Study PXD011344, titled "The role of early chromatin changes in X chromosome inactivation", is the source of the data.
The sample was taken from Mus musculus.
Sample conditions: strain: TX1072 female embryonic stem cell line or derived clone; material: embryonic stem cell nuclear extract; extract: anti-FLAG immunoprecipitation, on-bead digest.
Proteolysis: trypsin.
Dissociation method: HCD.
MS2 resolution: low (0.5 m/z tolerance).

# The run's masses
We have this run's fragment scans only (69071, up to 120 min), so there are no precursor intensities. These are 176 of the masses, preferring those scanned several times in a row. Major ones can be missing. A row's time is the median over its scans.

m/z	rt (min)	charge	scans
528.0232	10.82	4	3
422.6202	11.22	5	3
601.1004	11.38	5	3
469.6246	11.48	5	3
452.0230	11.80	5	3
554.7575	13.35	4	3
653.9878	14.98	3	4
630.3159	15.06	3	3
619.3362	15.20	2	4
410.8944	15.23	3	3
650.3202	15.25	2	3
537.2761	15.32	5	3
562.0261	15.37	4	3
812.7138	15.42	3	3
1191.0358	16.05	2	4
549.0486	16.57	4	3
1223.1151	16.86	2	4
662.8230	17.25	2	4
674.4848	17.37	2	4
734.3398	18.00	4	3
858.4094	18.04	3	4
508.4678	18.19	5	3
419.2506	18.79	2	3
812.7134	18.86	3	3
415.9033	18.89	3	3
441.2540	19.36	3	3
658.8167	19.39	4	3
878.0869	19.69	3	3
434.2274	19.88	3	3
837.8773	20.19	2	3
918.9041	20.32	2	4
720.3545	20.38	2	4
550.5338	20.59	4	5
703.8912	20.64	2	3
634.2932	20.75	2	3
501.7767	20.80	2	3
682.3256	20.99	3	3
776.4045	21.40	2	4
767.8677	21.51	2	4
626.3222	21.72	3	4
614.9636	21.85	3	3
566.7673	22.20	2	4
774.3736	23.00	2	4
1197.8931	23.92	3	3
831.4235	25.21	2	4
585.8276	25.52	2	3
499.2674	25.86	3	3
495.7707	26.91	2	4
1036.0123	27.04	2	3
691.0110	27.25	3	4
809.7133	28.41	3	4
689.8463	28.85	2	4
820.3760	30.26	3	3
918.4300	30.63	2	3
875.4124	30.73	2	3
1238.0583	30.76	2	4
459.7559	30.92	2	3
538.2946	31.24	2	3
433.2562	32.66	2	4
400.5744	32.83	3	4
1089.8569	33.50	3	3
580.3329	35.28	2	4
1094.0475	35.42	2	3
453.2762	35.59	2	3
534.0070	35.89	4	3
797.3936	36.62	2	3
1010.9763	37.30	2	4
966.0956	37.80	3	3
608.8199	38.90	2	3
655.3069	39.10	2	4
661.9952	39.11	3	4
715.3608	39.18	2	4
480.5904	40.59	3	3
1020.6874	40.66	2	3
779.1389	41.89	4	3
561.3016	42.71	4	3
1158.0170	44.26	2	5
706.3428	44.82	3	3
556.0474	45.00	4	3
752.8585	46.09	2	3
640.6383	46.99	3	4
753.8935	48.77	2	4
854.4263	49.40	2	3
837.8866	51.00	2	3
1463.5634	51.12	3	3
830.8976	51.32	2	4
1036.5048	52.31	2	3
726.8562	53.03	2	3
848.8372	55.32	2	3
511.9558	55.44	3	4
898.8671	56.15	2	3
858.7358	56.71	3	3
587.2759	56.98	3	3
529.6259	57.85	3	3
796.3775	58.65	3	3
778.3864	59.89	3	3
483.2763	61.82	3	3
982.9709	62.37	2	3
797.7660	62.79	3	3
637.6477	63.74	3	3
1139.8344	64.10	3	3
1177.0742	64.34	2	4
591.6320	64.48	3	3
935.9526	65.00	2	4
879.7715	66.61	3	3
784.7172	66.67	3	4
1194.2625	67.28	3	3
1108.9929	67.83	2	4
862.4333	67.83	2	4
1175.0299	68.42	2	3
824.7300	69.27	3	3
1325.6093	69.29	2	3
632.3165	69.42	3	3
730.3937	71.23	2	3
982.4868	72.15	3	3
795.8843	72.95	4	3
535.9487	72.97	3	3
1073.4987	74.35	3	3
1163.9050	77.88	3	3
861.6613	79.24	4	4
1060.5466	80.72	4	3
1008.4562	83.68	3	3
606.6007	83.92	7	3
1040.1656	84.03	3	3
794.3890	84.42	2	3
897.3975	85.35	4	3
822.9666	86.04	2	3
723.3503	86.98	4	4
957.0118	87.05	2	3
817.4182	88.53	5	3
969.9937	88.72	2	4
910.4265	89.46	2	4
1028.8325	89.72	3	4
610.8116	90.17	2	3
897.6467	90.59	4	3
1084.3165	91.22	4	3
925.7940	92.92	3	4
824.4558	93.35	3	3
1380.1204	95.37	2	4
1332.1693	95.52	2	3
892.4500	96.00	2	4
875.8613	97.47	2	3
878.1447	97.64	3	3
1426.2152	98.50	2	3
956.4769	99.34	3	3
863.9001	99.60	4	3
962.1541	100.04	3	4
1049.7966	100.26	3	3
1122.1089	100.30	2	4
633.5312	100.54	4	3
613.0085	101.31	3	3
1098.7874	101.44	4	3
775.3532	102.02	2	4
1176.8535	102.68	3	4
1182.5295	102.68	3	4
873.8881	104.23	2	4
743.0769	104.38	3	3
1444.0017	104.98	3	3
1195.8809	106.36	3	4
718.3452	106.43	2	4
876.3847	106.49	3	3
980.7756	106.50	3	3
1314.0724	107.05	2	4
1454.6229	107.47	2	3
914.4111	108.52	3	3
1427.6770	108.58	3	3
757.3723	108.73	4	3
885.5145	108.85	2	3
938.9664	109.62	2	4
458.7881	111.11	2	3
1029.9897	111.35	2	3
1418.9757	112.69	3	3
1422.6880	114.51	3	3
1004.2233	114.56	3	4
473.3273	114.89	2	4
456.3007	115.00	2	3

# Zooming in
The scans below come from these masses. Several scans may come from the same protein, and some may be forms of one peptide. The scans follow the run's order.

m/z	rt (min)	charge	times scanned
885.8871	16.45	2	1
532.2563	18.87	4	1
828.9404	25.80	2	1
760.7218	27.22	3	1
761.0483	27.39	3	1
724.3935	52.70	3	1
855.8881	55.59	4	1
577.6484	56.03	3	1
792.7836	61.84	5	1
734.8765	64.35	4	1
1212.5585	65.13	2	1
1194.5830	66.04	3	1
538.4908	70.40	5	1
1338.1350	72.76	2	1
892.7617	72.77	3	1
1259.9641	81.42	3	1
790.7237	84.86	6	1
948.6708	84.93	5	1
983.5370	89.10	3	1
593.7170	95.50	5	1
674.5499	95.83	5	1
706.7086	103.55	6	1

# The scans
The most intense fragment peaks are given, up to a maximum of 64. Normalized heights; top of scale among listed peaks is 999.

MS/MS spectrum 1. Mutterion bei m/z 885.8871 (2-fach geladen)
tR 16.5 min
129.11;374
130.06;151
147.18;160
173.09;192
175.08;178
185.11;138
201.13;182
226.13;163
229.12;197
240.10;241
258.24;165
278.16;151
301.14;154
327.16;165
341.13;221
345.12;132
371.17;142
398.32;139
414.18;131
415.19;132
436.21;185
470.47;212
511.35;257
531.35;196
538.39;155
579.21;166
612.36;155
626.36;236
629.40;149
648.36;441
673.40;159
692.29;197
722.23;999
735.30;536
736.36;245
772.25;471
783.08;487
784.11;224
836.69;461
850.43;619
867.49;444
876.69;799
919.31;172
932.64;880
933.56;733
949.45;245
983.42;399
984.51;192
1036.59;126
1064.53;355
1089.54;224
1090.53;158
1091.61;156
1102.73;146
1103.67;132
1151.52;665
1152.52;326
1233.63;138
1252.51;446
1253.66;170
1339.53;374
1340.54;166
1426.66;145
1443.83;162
Matched peaks: y1 +K (147.18), y2 +M (278.16), y4 +SA (436.21), y6 +PD (648.36), y7 +S (735.30), y8 +D (850.43), y9 +V (949.45), y10 +D (1064.53), y11 +S (1151.52), y12 +T (1252.51), y13 +S (1339.53), y14 +S (1426.66), b2 +LS (201.13), b3 +G (258.24), b4 +S (345.12), b11 (1036.59), y1-H2O (129.11), b3-H2O (240.10), b4-H2O (327.16), b5-H2O (414.18), b5-NH3 (415.19), a2 (173.09), p-H2O++ (876.69), y7 13C (736.36), y11 13C (1152.52), y12 13C (1253.66), y13 13C (1340.54)
Peptide: LSGSSSTSDVDSPDSAMK
P(correct): 0.99

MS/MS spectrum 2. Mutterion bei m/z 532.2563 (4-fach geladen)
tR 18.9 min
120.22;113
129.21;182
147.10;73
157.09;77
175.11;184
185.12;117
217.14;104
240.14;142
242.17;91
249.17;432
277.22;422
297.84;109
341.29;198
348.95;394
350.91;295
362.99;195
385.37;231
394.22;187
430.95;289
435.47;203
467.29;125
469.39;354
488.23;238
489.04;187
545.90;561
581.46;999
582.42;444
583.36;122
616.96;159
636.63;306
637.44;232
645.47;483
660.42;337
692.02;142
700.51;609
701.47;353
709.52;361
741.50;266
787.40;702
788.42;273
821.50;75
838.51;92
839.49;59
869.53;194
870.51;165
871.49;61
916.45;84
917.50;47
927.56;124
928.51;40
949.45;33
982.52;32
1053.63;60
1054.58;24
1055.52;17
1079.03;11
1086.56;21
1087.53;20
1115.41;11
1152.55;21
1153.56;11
Relative to scan 1, this peptide measures about 355.24 Da heavier. The peaks in common include that scan's y1 and y9. Shifted by that mass: that scan's b4 to 700.51 (b7 here).
Matched peaks: y1 +K (147.10), y3++ +AM (175.11), y9 (949.45), b4 (469.39), b7 +SGS (700.51), b7++ (350.91), b8 +S (787.40), b8++ (394.22), b10++ +ST (488.23), a1 or y1-H2O (129.21), b7 13C (701.47)
Peptide: RAKLSGSSSTSDVDSPDSAMK
P(correct): 0.55

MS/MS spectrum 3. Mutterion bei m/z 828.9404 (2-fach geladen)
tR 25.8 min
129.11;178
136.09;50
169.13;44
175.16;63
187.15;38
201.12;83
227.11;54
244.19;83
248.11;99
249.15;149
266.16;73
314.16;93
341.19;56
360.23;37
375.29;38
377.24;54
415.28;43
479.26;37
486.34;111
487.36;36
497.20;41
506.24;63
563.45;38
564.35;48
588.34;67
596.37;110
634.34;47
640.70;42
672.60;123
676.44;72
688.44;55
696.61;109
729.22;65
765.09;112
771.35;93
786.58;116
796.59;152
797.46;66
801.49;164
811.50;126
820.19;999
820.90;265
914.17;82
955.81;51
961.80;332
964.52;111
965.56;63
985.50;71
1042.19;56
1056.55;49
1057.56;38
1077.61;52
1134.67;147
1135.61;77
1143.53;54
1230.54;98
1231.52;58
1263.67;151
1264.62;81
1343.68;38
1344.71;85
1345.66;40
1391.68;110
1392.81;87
Matched peaks: y1 +R (175.16), y4 +TLP (486.34), y6 +SD (688.44), y7 +L (801.49), y8 +Y (964.52), y9 +L (1077.61), y10 +G (1134.67), y11 +E (1263.67), y12 +K (1391.68), y12++ (696.61), y13++ +H (765.09), b2 +QH (266.16), b9 (1056.55), b2-H2O (248.11), b2-NH3 (249.15), b3-NH3 (377.24), b4-NH3 (506.24), b6-NH3 (676.44), a10 (1143.53), p-H2O++ (820.19), p-NH3++ (820.90), immonium Y (136.09), y4 13C (487.36), y8 13C (965.56), b9 13C (1057.56), y10 13C (1135.61), y11 13C (1264.62), y12 13C (1392.81)
Peptide: QHKEGLYLSDTLPR
P(correct): 0.99

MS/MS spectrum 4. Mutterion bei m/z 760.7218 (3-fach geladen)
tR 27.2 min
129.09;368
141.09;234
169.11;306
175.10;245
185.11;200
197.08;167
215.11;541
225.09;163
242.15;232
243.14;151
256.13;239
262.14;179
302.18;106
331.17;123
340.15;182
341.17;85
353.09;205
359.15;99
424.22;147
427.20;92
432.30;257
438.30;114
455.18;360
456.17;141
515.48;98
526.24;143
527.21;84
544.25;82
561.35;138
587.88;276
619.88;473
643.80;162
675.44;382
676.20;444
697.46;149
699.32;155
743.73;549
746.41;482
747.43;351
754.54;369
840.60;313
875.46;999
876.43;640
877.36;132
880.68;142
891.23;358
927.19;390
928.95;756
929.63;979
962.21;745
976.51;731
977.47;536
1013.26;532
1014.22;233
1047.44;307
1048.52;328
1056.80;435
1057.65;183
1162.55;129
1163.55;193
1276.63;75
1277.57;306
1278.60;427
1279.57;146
Matched peaks: y1 +R (175.10), y8 (875.46), y8++ (438.30), y12 (1276.63), y14++ +PL (743.73), y17++ +SSV (880.68), y18++ +P (928.95), y18+++ (619.88), y20++ +PA (1013.26), y21++ +S (1056.80), b2 +AP (169.11), b3 +S (256.13), b4 +P (353.09), b5 +A (424.22), b14 (1277.57), a2 (141.09), y8 13C (876.43)
Peptide: APSPAPSSVPLGSEKPSSVSQDR
P(correct): 0.99

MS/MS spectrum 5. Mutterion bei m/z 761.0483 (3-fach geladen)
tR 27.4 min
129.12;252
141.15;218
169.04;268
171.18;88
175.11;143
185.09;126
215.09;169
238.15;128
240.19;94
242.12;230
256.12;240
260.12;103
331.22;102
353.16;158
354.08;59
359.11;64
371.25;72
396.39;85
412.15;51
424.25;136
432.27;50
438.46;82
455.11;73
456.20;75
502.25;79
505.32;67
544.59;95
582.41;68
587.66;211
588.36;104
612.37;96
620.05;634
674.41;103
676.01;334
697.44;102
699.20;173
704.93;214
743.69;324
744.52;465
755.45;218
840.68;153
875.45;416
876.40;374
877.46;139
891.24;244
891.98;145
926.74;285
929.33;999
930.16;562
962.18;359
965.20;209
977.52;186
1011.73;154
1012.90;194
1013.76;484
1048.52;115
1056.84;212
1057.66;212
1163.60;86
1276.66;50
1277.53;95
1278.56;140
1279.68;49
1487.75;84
Matched peaks: none
Peptide: no reliable match

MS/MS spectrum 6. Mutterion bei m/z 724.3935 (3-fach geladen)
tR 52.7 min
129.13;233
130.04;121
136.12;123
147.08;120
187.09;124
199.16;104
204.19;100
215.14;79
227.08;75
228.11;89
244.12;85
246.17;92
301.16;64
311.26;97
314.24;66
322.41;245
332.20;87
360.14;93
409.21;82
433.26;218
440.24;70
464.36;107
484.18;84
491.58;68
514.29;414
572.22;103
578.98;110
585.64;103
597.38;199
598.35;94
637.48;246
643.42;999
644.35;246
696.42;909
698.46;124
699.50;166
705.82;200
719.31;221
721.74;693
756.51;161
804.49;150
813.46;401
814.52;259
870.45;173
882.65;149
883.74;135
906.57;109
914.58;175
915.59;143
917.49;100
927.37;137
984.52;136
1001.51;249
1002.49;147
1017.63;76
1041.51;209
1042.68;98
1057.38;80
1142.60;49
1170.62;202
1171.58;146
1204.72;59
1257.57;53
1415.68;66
Matched peaks: y1 +K (147.08), y2 +G (204.19), y3 +Q (332.20), y4 +T (433.26), y6 +PL (643.42), y6++ (322.41), y7 +L (756.51), y8 +G (813.46), y9 +T (914.58), y10 +S (1001.51), b5 (597.38), b6 +T (698.46), b8 +GD (870.45), b9++ +G (464.36), b11 +GG (1041.51), b12 +E (1170.62), b13 +S (1257.57), b15 +TG (1415.68), y1-H2O (129.13), y2-NH3 (187.09), y3-H2O (314.24), b15-H2O++ (699.50), b17-H2O++ (804.49), a12 (1142.60), b10 or b20++ (984.52), b5 13C (598.35), y6 13C (644.35), y8 13C (814.52), y10 13C (1002.49), b11 13C (1042.68), b12 13C (1171.58)
Peptide: LRTLLTGDGGGESTGLPLTQGK
P(correct): 0.99

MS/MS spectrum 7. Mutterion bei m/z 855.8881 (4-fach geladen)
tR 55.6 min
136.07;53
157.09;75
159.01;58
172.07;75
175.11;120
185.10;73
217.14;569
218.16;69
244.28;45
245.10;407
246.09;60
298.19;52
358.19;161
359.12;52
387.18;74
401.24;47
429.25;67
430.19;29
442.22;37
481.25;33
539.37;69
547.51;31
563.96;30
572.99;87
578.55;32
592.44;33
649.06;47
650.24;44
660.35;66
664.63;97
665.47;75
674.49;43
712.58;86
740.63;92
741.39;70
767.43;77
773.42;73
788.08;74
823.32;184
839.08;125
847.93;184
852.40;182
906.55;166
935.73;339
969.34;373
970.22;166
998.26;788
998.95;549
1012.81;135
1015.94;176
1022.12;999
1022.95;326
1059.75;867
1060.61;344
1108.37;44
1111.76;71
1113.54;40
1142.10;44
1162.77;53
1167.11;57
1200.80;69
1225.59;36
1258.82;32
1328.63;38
Matched peaks: y1 +R (175.11), y3 +PD (387.18), y6 +SGE (660.35), y10++ (572.99), y12 +PS (1328.63), y12++ (664.63), y22++ (1200.80), y23+++ +D (839.08), y26+++ +SSD (935.73), y28+++ +ST (998.26), y29+++ +A (1022.12), y30+++ +L (1059.75), b2 +ML (245.10), b3 +L (358.19), b4 +A (429.25), y1-H2O (157.09), y29-H2O+++ (1015.94), a2 (217.14), a4 (401.24), b9 or y25+++ (906.55), y27+++ or b28+++ (969.34), immonium Y (136.07), b3 13C (359.12)
Peptide: MLLASTSSDDFDRASYSGTSPSHSFISGEPDR
P(correct): 0.90

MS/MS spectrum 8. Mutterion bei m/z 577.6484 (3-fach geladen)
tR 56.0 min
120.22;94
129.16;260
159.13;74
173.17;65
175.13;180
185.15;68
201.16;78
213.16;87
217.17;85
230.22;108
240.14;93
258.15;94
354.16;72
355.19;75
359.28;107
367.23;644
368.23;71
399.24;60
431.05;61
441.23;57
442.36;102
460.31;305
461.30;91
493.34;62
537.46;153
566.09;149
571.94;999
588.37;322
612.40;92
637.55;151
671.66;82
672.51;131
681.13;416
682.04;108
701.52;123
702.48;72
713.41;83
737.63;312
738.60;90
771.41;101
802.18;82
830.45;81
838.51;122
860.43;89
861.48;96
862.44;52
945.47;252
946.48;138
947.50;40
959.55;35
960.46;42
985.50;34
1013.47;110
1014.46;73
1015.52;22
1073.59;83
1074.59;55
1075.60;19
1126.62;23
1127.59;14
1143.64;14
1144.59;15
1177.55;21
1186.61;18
Matched peaks: y1 +R (175.13), y3 +AL (359.28), y4 +T (460.31), y5 +Q (588.37), y6 +L (701.52), y7 +E (830.45), y8 +D (945.47), y9 +K (1073.59), y9++ (537.46), y10 +L (1186.61), y11++ +S (637.55), y12++ +S (681.13), y13++ +I (737.63), y14++ +E (802.18), b2 +QE (258.15), b10 (1143.64), b2-H2O (240.14), b3-NH3 (354.16), b4-NH3 (441.23), b9-NH3 (1013.47), b10-NH3 (1126.62), b13-H2O++ (713.41), b8-H2O++ or y4-H2O (442.36), p-H2O+++ (571.94), y4 13C (461.30), y6 13C (702.48), y8 13C (946.48), b9-NH3 13C (1014.46), y9 13C (1074.59), b10-NH3 13C (1127.59)
Peptide: QEISSLKDELQTALR
P(correct): 0.99

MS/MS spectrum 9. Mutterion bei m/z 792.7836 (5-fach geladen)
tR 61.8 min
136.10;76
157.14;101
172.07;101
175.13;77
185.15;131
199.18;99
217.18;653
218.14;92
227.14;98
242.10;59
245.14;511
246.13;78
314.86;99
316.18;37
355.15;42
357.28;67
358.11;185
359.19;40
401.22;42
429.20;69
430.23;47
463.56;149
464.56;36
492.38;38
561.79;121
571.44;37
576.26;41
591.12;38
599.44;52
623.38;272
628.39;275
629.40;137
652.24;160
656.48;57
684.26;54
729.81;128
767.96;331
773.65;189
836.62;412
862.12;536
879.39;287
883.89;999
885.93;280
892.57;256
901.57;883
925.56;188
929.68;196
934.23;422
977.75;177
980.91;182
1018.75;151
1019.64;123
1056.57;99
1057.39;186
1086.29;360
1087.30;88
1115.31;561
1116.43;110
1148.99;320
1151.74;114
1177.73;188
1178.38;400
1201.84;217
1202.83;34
Matched peaks: y1 +R (175.13), y6++ (357.28), y8 +PD (925.56), y8++ (463.56), y12++ (656.48), y13++ +F (729.81), y14++ +S (773.65), y17++ +PSH (934.23), y18++ +S (977.75), y18+++ (652.24), y20++ +GT (1056.57), y28+++ (1018.75), y31+++ +SSD (1115.31), y32+++ +T (1148.99), y33+++ +S (1177.73), b2 +ML (245.14), b3 +L (358.11), b4 +A (429.20), b25+++ (883.89), y1-H2O (157.14), b2-H2O (227.14), b6-H2O (599.44), a2 (217.18), a4 (401.22), y30+++ or b21-H2O++ (1086.29), immonium Y (136.10), b3 13C (359.19)
Peptide: MLLASTSSDDFDRASYSGTSPSHSFISGEPDRVLVAR as its M+1 isotope
P(correct): 0.99

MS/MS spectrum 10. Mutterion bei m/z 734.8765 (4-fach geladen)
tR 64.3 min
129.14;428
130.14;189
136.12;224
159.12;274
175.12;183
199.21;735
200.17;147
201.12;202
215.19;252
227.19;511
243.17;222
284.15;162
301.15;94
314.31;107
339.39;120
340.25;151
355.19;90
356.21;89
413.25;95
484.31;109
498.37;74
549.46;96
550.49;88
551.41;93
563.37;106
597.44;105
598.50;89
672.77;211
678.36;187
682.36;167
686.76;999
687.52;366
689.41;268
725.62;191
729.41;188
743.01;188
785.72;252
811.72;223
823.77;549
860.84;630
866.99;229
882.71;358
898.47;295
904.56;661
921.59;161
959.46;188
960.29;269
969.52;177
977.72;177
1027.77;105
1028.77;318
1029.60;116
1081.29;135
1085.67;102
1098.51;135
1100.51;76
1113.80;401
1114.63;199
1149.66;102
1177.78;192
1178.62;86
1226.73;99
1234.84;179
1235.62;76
Matched peaks: y3 +CYK (413.25), y4 +A (484.31), y5 +L (597.44), y7 +LT (811.72), y8 +A (882.71), y9 +S (969.52), y10 +E (1098.51), y11 +K (1226.73), y18++ (1028.77), y20++ +GI (1113.80), y22++ +GA (1177.78), y22+++ (785.72), y23++ +N (1234.84), y23+++ (823.77), y25+++ +LE (904.56), b2 +LL (227.19), b3 +L (340.25), b10++ (498.37), y1-H2O (129.14), b10-H2O (977.72), a2 (199.21), y20+++ or y13-H2O++ (743.01), immonium Y (136.12)
Peptide: LLLENGAGINTHSNEFKESALTLACYK
P(correct): 0.99

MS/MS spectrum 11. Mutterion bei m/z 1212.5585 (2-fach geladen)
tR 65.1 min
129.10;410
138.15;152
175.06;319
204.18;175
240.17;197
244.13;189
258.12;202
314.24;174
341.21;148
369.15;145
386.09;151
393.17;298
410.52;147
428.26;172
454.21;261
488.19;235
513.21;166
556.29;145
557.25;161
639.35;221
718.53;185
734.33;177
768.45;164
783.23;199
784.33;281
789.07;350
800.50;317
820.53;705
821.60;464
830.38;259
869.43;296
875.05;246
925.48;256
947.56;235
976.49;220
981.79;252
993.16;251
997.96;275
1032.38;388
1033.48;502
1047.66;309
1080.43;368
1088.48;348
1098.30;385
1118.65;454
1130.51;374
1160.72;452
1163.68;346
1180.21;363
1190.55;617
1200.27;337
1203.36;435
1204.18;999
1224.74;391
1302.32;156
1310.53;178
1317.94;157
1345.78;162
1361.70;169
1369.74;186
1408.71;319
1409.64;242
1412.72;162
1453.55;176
Matched peaks: y1 +R (175.06), y3 +FA (393.17), y5 +MD (639.35), y6 +E (768.45), y7 +T (869.43), y8 +Y (1032.38), y9 +K (1160.72), y11 +FT (1408.71), y16++ (1033.48), y17++ +E (1098.30), b4 (488.19), b7 +VNE (830.38), b9 +WF (1163.68), b3-H2O (341.21), p-H2O++ (1203.36), y11 13C (1409.64)
Peptide: TKEEVNEWFTKYTEMDFAR
P(correct): 0.99

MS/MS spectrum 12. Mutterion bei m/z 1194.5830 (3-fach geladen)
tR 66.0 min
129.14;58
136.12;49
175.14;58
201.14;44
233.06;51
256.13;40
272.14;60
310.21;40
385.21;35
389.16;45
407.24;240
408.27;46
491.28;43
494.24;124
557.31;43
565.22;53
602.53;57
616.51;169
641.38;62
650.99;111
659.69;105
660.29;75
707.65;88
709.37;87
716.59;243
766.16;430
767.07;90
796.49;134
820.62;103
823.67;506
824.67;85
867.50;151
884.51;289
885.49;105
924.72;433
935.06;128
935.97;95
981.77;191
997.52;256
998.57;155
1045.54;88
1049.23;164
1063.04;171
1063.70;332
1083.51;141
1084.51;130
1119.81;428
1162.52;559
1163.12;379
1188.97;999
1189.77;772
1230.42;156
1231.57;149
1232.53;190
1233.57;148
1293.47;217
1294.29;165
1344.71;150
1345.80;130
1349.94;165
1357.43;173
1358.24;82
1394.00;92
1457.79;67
Matched peaks: y2 +YK (310.21), y3 +P (407.24), y4 +S (494.24), y5 +A (565.22), y7 +SG (709.37), y8 +S (796.49), y11 +SSL (1083.51), y12 +F (1230.42), y13 +N (1344.71), y14 +L (1457.79), y25++ (1349.94), b6 (641.38), b7++ +K (385.21), b8 +D (884.51), b9 +L (997.52), b11++ +PH (616.51), b12++ +S (660.29), b13++ +L (716.59), b14++ +V (766.16), b15++ +D (823.67), b17++ +SD (924.72), b18++ +N (981.77), b19++ +Y (1063.04), b20++ +L (1119.81), b25++ (1394.00), y3-H2O (389.16), y24++ or b23++ (1293.47), p-H2O+++ (1188.97), immonium Y (136.12), y3 13C (408.27), b8 13C (885.49), b9 13C (998.57), y13 13C (1345.80)
Peptide: RGQLGEKDLPHSLVDSDNYLNFSSLSSGASPYK
P(correct): 0.99

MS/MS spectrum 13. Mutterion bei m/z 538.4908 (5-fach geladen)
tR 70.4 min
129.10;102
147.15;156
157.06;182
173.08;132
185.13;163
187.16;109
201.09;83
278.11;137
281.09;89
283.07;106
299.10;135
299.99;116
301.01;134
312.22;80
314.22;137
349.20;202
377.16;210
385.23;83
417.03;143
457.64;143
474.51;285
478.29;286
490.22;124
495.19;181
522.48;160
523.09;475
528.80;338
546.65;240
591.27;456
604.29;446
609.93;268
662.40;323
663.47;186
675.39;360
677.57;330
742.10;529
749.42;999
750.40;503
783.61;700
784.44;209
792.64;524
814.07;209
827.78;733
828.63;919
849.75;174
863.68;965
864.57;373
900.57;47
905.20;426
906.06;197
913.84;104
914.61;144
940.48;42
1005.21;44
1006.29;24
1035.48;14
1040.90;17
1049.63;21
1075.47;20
Matched peaks: y1 +K (147.15), y2 +M (278.11), y3 +A (349.20), y4 +E (478.29), y5 +I (591.27), y6 +A (662.40), y7 +S (749.42), y12++ (604.29), b11++ (677.57), b12++ +E (742.10), b12+++ (495.19), b13++ +T (792.64), b13+++ (528.80), b14++ +A (827.78), b15++ +A (863.68), b16+++ +T (609.93), b19++ +ISA (1049.63), y1-H2O (129.10), b13-H2O++ (783.61), b16-H2O++ (905.20), b18-H2O++ (1005.21), y7 13C (750.40)
Peptide: LREEKDRLLAEETAATISAIEAMK
P(correct): 0.99

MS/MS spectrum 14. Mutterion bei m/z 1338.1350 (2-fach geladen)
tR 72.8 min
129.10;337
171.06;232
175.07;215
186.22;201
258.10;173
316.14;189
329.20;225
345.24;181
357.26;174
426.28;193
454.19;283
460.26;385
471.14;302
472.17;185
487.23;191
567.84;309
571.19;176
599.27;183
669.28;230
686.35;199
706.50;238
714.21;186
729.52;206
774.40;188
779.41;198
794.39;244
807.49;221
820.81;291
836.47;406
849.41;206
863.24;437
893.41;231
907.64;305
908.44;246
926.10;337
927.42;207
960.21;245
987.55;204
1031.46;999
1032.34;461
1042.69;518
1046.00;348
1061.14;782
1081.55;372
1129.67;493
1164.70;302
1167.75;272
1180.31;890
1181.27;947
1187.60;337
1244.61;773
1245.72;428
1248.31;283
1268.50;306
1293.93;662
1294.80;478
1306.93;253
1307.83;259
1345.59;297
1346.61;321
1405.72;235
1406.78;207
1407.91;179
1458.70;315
Matched peaks: y3 +VVK (345.24), y4 +D (460.26), y7 +GYV (779.41), y8 +G (836.47), y9 +A (907.64), y11 +AC (1081.55), y12 +Y (1244.61), y13 +T (1345.59), y14 +L (1458.70), b5 (471.14), b6 +Q (599.27), b7 +S (686.35), y1-H2O (129.10), b5-NH3 (454.19), b7-NH3 (669.28), a3 (258.10), y12 13C (1245.72)
Peptide: ADVNAQSSTGNTALTYACAGGYVDVVK
P(correct): 0.90

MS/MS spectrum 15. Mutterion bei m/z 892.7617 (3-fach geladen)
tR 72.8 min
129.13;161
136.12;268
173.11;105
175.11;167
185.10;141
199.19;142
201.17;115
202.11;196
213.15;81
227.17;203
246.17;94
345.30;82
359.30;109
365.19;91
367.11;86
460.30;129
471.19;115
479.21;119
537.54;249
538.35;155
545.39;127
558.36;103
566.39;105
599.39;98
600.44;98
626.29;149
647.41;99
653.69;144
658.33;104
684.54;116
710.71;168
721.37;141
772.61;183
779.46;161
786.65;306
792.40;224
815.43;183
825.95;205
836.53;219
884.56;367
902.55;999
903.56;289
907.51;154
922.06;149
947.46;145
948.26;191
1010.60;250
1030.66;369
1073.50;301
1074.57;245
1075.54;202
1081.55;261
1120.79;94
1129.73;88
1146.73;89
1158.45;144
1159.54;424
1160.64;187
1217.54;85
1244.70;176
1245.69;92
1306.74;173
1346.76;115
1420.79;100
Matched peaks: y2 +VK (246.17), y3 +V (345.30), y4 +D (460.30), y7 +GYV (779.46), y8 +G (836.53), y9 +A (907.51), y10 +C (1010.60), y11 +A (1081.55), y12 +Y (1244.70), b5 (471.19), b6 +Q (599.39), b12 (1146.73), b13 +A (1217.54), b18++ (884.56), y1-H2O (129.13), b13-H2O++ (600.44), immonium Y (136.12), y12 13C (1245.69)
Peptide: ADVNAQSSTGNTALTYACAGGYVDVVK as its M+1 isotope
P(correct): 0.99

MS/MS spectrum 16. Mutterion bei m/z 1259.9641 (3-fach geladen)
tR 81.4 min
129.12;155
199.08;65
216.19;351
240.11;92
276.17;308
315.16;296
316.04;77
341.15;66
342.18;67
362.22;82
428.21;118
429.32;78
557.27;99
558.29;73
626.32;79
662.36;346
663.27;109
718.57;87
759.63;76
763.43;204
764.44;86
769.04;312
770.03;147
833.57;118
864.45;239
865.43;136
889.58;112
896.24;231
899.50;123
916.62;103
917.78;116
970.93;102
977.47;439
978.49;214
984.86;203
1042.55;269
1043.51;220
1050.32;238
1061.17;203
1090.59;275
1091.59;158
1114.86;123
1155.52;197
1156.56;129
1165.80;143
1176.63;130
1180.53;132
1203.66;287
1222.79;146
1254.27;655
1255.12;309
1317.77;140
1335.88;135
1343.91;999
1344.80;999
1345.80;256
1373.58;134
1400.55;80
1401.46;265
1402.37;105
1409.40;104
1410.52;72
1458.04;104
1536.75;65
Matched peaks: y2 +TR (276.17), y6 (662.36), y7 +T (763.43), y8 +T (864.45), y9 +L (977.47), y10 +I (1090.59), y11 +L (1203.66), b2 +SQ (216.19), b3 +V (315.16), b4 +I (428.21), b5 +E (557.27), b17++ (984.86), b18++ +M (1050.32), b19++ +E (1114.86), b23++ (1343.91), y12-NH3 (1317.77), b2-NH3 (199.08), y24++ or b12 (1373.58), y6 13C (663.27), y7 13C (764.44), y8 13C (865.43), y9 13C (978.49), y10 13C (1091.59)
Peptide: SQVIEKFEALDIEKAEHMETNMLILTTPSSDTR as its M+1 isotope
P(correct): 0.65
Other candidates: SQVIEKFEALDIEKAEHMETN(+0.98)MLILTTPSSDTR (prob. 0.05)

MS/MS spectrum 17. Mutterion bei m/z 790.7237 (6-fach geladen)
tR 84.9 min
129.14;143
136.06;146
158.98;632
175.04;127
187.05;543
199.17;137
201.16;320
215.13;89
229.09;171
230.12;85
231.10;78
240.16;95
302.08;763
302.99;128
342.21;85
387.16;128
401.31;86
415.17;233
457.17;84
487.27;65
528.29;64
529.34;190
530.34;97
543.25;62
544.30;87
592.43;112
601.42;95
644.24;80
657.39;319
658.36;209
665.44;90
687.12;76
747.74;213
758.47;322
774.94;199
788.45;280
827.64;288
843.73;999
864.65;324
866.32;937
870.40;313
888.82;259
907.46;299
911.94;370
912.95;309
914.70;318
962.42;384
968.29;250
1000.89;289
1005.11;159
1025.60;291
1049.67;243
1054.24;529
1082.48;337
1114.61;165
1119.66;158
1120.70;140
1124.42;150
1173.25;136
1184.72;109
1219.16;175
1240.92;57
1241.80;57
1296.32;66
Matched peaks: y1 +R (175.04), y3 +LL (401.31), y3++ (201.16), y4 +Q (529.34), y5 +Q (657.39), y6 +T (758.47), y9 +ENL (1114.61), y18++ (1119.66), y20++ +LE (1240.92), y20+++ (827.64), y21+++ +Q (870.40), y28+++ (1173.25), b2 +DA (187.05), b3 +D (302.08), b4 +L (415.17), b5 +L (528.29), b15++ (864.65), a2 (158.98), a4 (387.16)
Peptide: DADLLDVESKHFEDLEFQQLEHESRLDEEKENLTQQLLR
P(correct): 0.90

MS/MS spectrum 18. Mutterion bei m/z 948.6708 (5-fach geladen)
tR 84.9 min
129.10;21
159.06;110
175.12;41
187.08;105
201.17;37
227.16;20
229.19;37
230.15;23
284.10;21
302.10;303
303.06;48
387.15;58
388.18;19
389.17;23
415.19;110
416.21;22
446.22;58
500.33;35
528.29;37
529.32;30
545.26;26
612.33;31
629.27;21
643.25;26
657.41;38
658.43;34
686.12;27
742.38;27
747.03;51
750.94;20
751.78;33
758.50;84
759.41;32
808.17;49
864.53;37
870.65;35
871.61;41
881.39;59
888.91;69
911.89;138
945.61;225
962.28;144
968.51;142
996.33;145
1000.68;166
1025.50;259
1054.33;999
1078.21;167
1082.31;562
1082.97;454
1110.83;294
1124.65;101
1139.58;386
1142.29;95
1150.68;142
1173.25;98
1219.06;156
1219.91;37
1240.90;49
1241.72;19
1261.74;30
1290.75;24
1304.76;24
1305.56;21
The same neutral mass as scan 17, in a different charge state and at about the same time. Shared peaks include scan 17's b4, b5, y1, y3++, y5, y6, y20++ and y28+++.
Matched peaks: y1 +R (175.12), y3++ +LL (201.17), y5 +QQ (657.41), y6 +T (758.50), y7 +L (871.61), y20++ (1240.90), y21++ +Q (1304.76), y23+++ +FQ (962.28), y28+++ (1173.25), y29+++ +H (1219.06), b2 +DA (187.08), b3 +D (302.10), b4 +L (415.19), b5 +L (528.29), b6 +D (643.25), b7 +V (742.38), b11++ (612.33), y8-NH3 (968.51), b3-H2O (284.10), a2 (159.06), a4 (387.15), b4 13C (416.21), y6 13C (759.41)
Peptide: DADLLDVESKHFEDLEFQQLEHESRLDEEKENLTQQLLR
P(correct): 0.98

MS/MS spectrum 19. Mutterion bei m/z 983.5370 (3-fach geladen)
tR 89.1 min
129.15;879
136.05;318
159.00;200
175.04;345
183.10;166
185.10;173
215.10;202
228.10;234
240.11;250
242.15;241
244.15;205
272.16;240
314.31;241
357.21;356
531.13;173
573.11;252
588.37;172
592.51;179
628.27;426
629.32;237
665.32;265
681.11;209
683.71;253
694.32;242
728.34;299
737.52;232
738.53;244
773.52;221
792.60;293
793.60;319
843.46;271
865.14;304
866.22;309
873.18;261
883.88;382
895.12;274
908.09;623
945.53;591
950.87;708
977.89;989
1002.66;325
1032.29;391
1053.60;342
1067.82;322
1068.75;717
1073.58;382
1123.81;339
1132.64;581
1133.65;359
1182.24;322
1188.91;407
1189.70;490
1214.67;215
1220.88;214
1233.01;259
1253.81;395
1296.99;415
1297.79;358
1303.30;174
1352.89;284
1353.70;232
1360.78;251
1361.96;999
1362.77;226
Against scan 8, this peptide measures about 1217.67 Da heavier. Shared peaks include that scan's y1, y5, y8, y9, y12++ and y13++.
Matched peaks: y1 +R (175.04), y5 (588.37), y8 +DEL (945.53), y9 +K (1073.58), y12 +SSL (1360.78), y12++ (681.11), y13++ +I (737.52), y15++ +QE (866.22), y20++ (1188.91), y22++ +SE (1296.99), y22+++ (865.14), y23+++ +E (908.09), y24+++ +K (950.87), b2 +VK (228.10), b3 +E (357.21), b12++ (738.53), b17++ (1002.66), b15-H2O++ (873.18), immonium Y (136.05)
Peptide: VKESEIQYLKQEISSLKDELQTALR
P(correct): 0.99

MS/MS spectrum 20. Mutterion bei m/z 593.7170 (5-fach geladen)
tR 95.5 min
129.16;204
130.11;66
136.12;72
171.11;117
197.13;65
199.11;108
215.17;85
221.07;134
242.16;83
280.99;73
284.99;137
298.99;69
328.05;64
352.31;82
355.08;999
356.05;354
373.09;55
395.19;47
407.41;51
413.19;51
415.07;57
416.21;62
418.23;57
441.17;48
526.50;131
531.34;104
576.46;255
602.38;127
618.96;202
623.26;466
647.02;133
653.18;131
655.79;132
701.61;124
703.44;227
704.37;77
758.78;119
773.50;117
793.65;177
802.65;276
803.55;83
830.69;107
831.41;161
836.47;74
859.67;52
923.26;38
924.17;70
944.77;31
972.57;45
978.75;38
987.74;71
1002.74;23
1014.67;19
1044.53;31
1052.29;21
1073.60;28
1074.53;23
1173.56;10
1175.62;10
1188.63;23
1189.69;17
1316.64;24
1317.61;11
Matched peaks: y3 +RDK (418.23), y4 +L (531.34), y5 +A (602.38), y6 +T (703.44), y6++ (352.31), y7 +Q (831.41), y7++ (416.21), y9 +EL (1073.60), y10 +D (1188.63), y11 +K (1316.64), y13++ +SL (758.78), y14++ +S (802.65), y17++ +QEI (987.74), y18+++ +K (701.61), y21+++ +QYL (836.47), y1-H2O (129.16), b2-H2O (199.11), b3-H2O (328.05), b4-H2O (441.17), y20+++ or y14-H2O++ (793.65), immonium Y (136.12), y6 13C (704.37), y9 13C (1074.53), y10 13C (1189.69), y11 13C (1317.61)
Peptide: ESEIQYLKQEISSLKDELQTALRDK
P(correct): 0.99

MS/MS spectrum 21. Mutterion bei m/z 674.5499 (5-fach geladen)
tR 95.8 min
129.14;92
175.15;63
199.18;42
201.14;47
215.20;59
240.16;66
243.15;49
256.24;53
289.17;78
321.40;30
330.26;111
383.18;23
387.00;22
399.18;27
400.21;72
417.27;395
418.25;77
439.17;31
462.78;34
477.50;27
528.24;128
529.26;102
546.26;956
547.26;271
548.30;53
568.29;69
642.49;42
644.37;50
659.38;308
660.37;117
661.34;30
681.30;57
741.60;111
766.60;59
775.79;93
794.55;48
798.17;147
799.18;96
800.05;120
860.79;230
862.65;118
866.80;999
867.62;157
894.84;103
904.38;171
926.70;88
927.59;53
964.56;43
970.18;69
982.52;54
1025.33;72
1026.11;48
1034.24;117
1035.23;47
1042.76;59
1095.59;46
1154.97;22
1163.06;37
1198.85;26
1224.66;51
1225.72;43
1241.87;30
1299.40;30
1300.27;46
Matched peaks: y1 +R (175.15), y2 +N (289.17), y3 +Q (417.27), y4 +E (546.26), y5 +L (659.38), y5++ (330.26), b2 +LS (201.14), b4 +TH (439.17), b5 +E (568.29), b6 +L (681.30), b9 +TSL (982.52), b10 +L (1095.59), b11 +E (1224.66), b13++ +KE (741.60), b14++ +L (798.17), b15++ +E (862.65), b16++ +Q (926.70), b17++ +S (970.18), b18++ +Q (1034.24), b20+++ +KE (775.79), b23++ +ASD (1299.40), b23+++ (866.80), b24+++ +L (904.38), y3-H2O (399.18), y3-NH3 (400.21), y4-H2O (528.24), b9-H2O (964.56), b23-H2O+++ or b23-NH3+++ (860.79), y3 13C (418.25), y4 13C (547.26), y5 13C (660.37), b11 13C (1225.72)
Peptide: LSTHELTSLLEKELEQSQKEASDLLEQNR
P(correct): 0.99

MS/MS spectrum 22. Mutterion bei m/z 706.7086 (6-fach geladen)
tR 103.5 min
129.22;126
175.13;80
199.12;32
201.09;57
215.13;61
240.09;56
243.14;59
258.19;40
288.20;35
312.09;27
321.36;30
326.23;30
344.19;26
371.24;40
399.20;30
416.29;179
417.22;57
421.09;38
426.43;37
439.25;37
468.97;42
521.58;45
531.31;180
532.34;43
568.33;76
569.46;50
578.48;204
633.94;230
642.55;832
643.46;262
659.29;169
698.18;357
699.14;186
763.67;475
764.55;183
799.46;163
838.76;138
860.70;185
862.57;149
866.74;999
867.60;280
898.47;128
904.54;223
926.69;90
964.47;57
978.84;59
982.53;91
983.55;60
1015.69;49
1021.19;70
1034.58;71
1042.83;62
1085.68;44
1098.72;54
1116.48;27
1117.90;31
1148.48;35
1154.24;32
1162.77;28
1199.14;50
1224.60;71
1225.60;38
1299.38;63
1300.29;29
Compared with scan 21, this peptide measures about 866.49 Da heavier. The peaks in common include scan 21's b9, b11, b15++, b16++, b23++, b23+++, b24+++ and y1. Moved by the same mass, divided by the ion's charge: that scan's y5++ to 763.67 (y12++ here).
Matched peaks: y1 +R (175.13), y2 +L (288.20), y3 +Q (416.29), y4 +D (531.31), y5 +Q (659.29), y9++ (578.48), y10++ +Q (642.55), y12++ +LE (763.67), y17++ (1021.19), b2 +LS (201.09), b4 +TH (439.25), b5 +E (568.33), b9 (982.53), b11 +LE (1224.60), b15++ (862.57), b16++ +Q (926.69), b20++ (1162.77), b21+++ +A (799.46), b23++ +SD (1299.38), b23+++ (866.74), b24+++ +L (904.54), y3-NH3 (399.20), b9-H2O (964.47), b24-H2O+++ or b24-NH3+++ (898.47), y3 13C (417.22), y4 13C (532.34), b9 13C (983.55), b11 13C (1225.60)
Peptide: LSTHELTSLLEKELEQSQKEASDLLEQNRLLQDQLR
P(correct): 0.99

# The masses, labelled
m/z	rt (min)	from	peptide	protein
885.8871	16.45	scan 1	LSGSSSTSDVDSPDSAMK	Togaram1
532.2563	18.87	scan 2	RAKLSGSSSTSDVDSPDSAMK (uncertain)	Togaram1, if the peptide is right
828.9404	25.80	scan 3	QHKEGLYLSDTLPR	Phldb2
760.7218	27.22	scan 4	APSPAPSSVPLGSEKPSSVSQDR	Ankrd17
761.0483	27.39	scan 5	no label	-
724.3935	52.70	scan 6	LRTLLTGDGGGESTGLPLTQGK	Mprip
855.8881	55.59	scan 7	MLLASTSSDDFDRASYSGTSPSHSFISGEPDR	Phldb2
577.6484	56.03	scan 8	QEISSLKDELQTALR	Mprip
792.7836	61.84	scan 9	MLLASTSSDDFDRASYSGTSPSHSFISGEPDRVLVAR as its M+1 isotope	Phldb2
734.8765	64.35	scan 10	LLLENGAGINTHSNEFKESALTLACYK	Ankrd17
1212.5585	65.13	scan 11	TKEEVNEWFTKYTEMDFAR	Mrto4
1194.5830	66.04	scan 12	RGQLGEKDLPHSLVDSDNYLNFSSLSSGASPYK	Phldb2
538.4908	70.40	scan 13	LREEKDRLLAEETAATISAIEAMK	Mprip
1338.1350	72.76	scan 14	ADVNAQSSTGNTALTYACAGGYVDVVK	Ankrd17
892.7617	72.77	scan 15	ADVNAQSSTGNTALTYACAGGYVDVVK as its M+1 isotope	Ankrd17
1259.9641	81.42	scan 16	SQVIEKFEALDIEKAEHMETNMLILTTPSSDTR as its M+1 isotope (uncertain)	Mprip, if the peptide is right
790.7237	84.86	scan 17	DADLLDVESKHFEDLEFQQLEHESRLDEEKENLTQQLLR	Phldb2
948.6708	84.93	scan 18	DADLLDVESKHFEDLEFQQLEHESRLDEEKENLTQQLLR	Phldb2
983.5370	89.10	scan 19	VKESEIQYLKQEISSLKDELQTALR	Mprip
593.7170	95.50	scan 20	ESEIQYLKQEISSLKDELQTALRDK	Mprip
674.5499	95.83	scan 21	LSTHELTSLLEKELEQSQKEASDLLEQNR	Mprip
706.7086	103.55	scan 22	LSTHELTSLLEKELEQSQKEASDLLEQNRLLQDQLR	Mprip

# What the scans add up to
- Scans 3, 7, 9, 12, 17 and 18: 5 peptides of Pleckstrin homology-like domain family B member 2 (Phldb2, Q8K1N2). These scans cover residues 282-314, 340-376, 707-745 and 884-897 of its 1249 residues.
- Scans 4, 10, 14 and 15: 3 peptides of Ankyrin repeat domain-containing protein 17 (Ankrd17, Q99NH0). These scans cover residues 321-347, 381-407 and 2399-2421 of its 2603 residues.
- Scans 6, 8, 13, 19, 20, 21 and 22: 7 peptides of Myosin phosphatase Rho-interacting protein (Mprip, P97434). These scans cover residues 669-704, 752-775, 875-896 and 907-933 of its 1024 residues. Scan 16 may belong here too.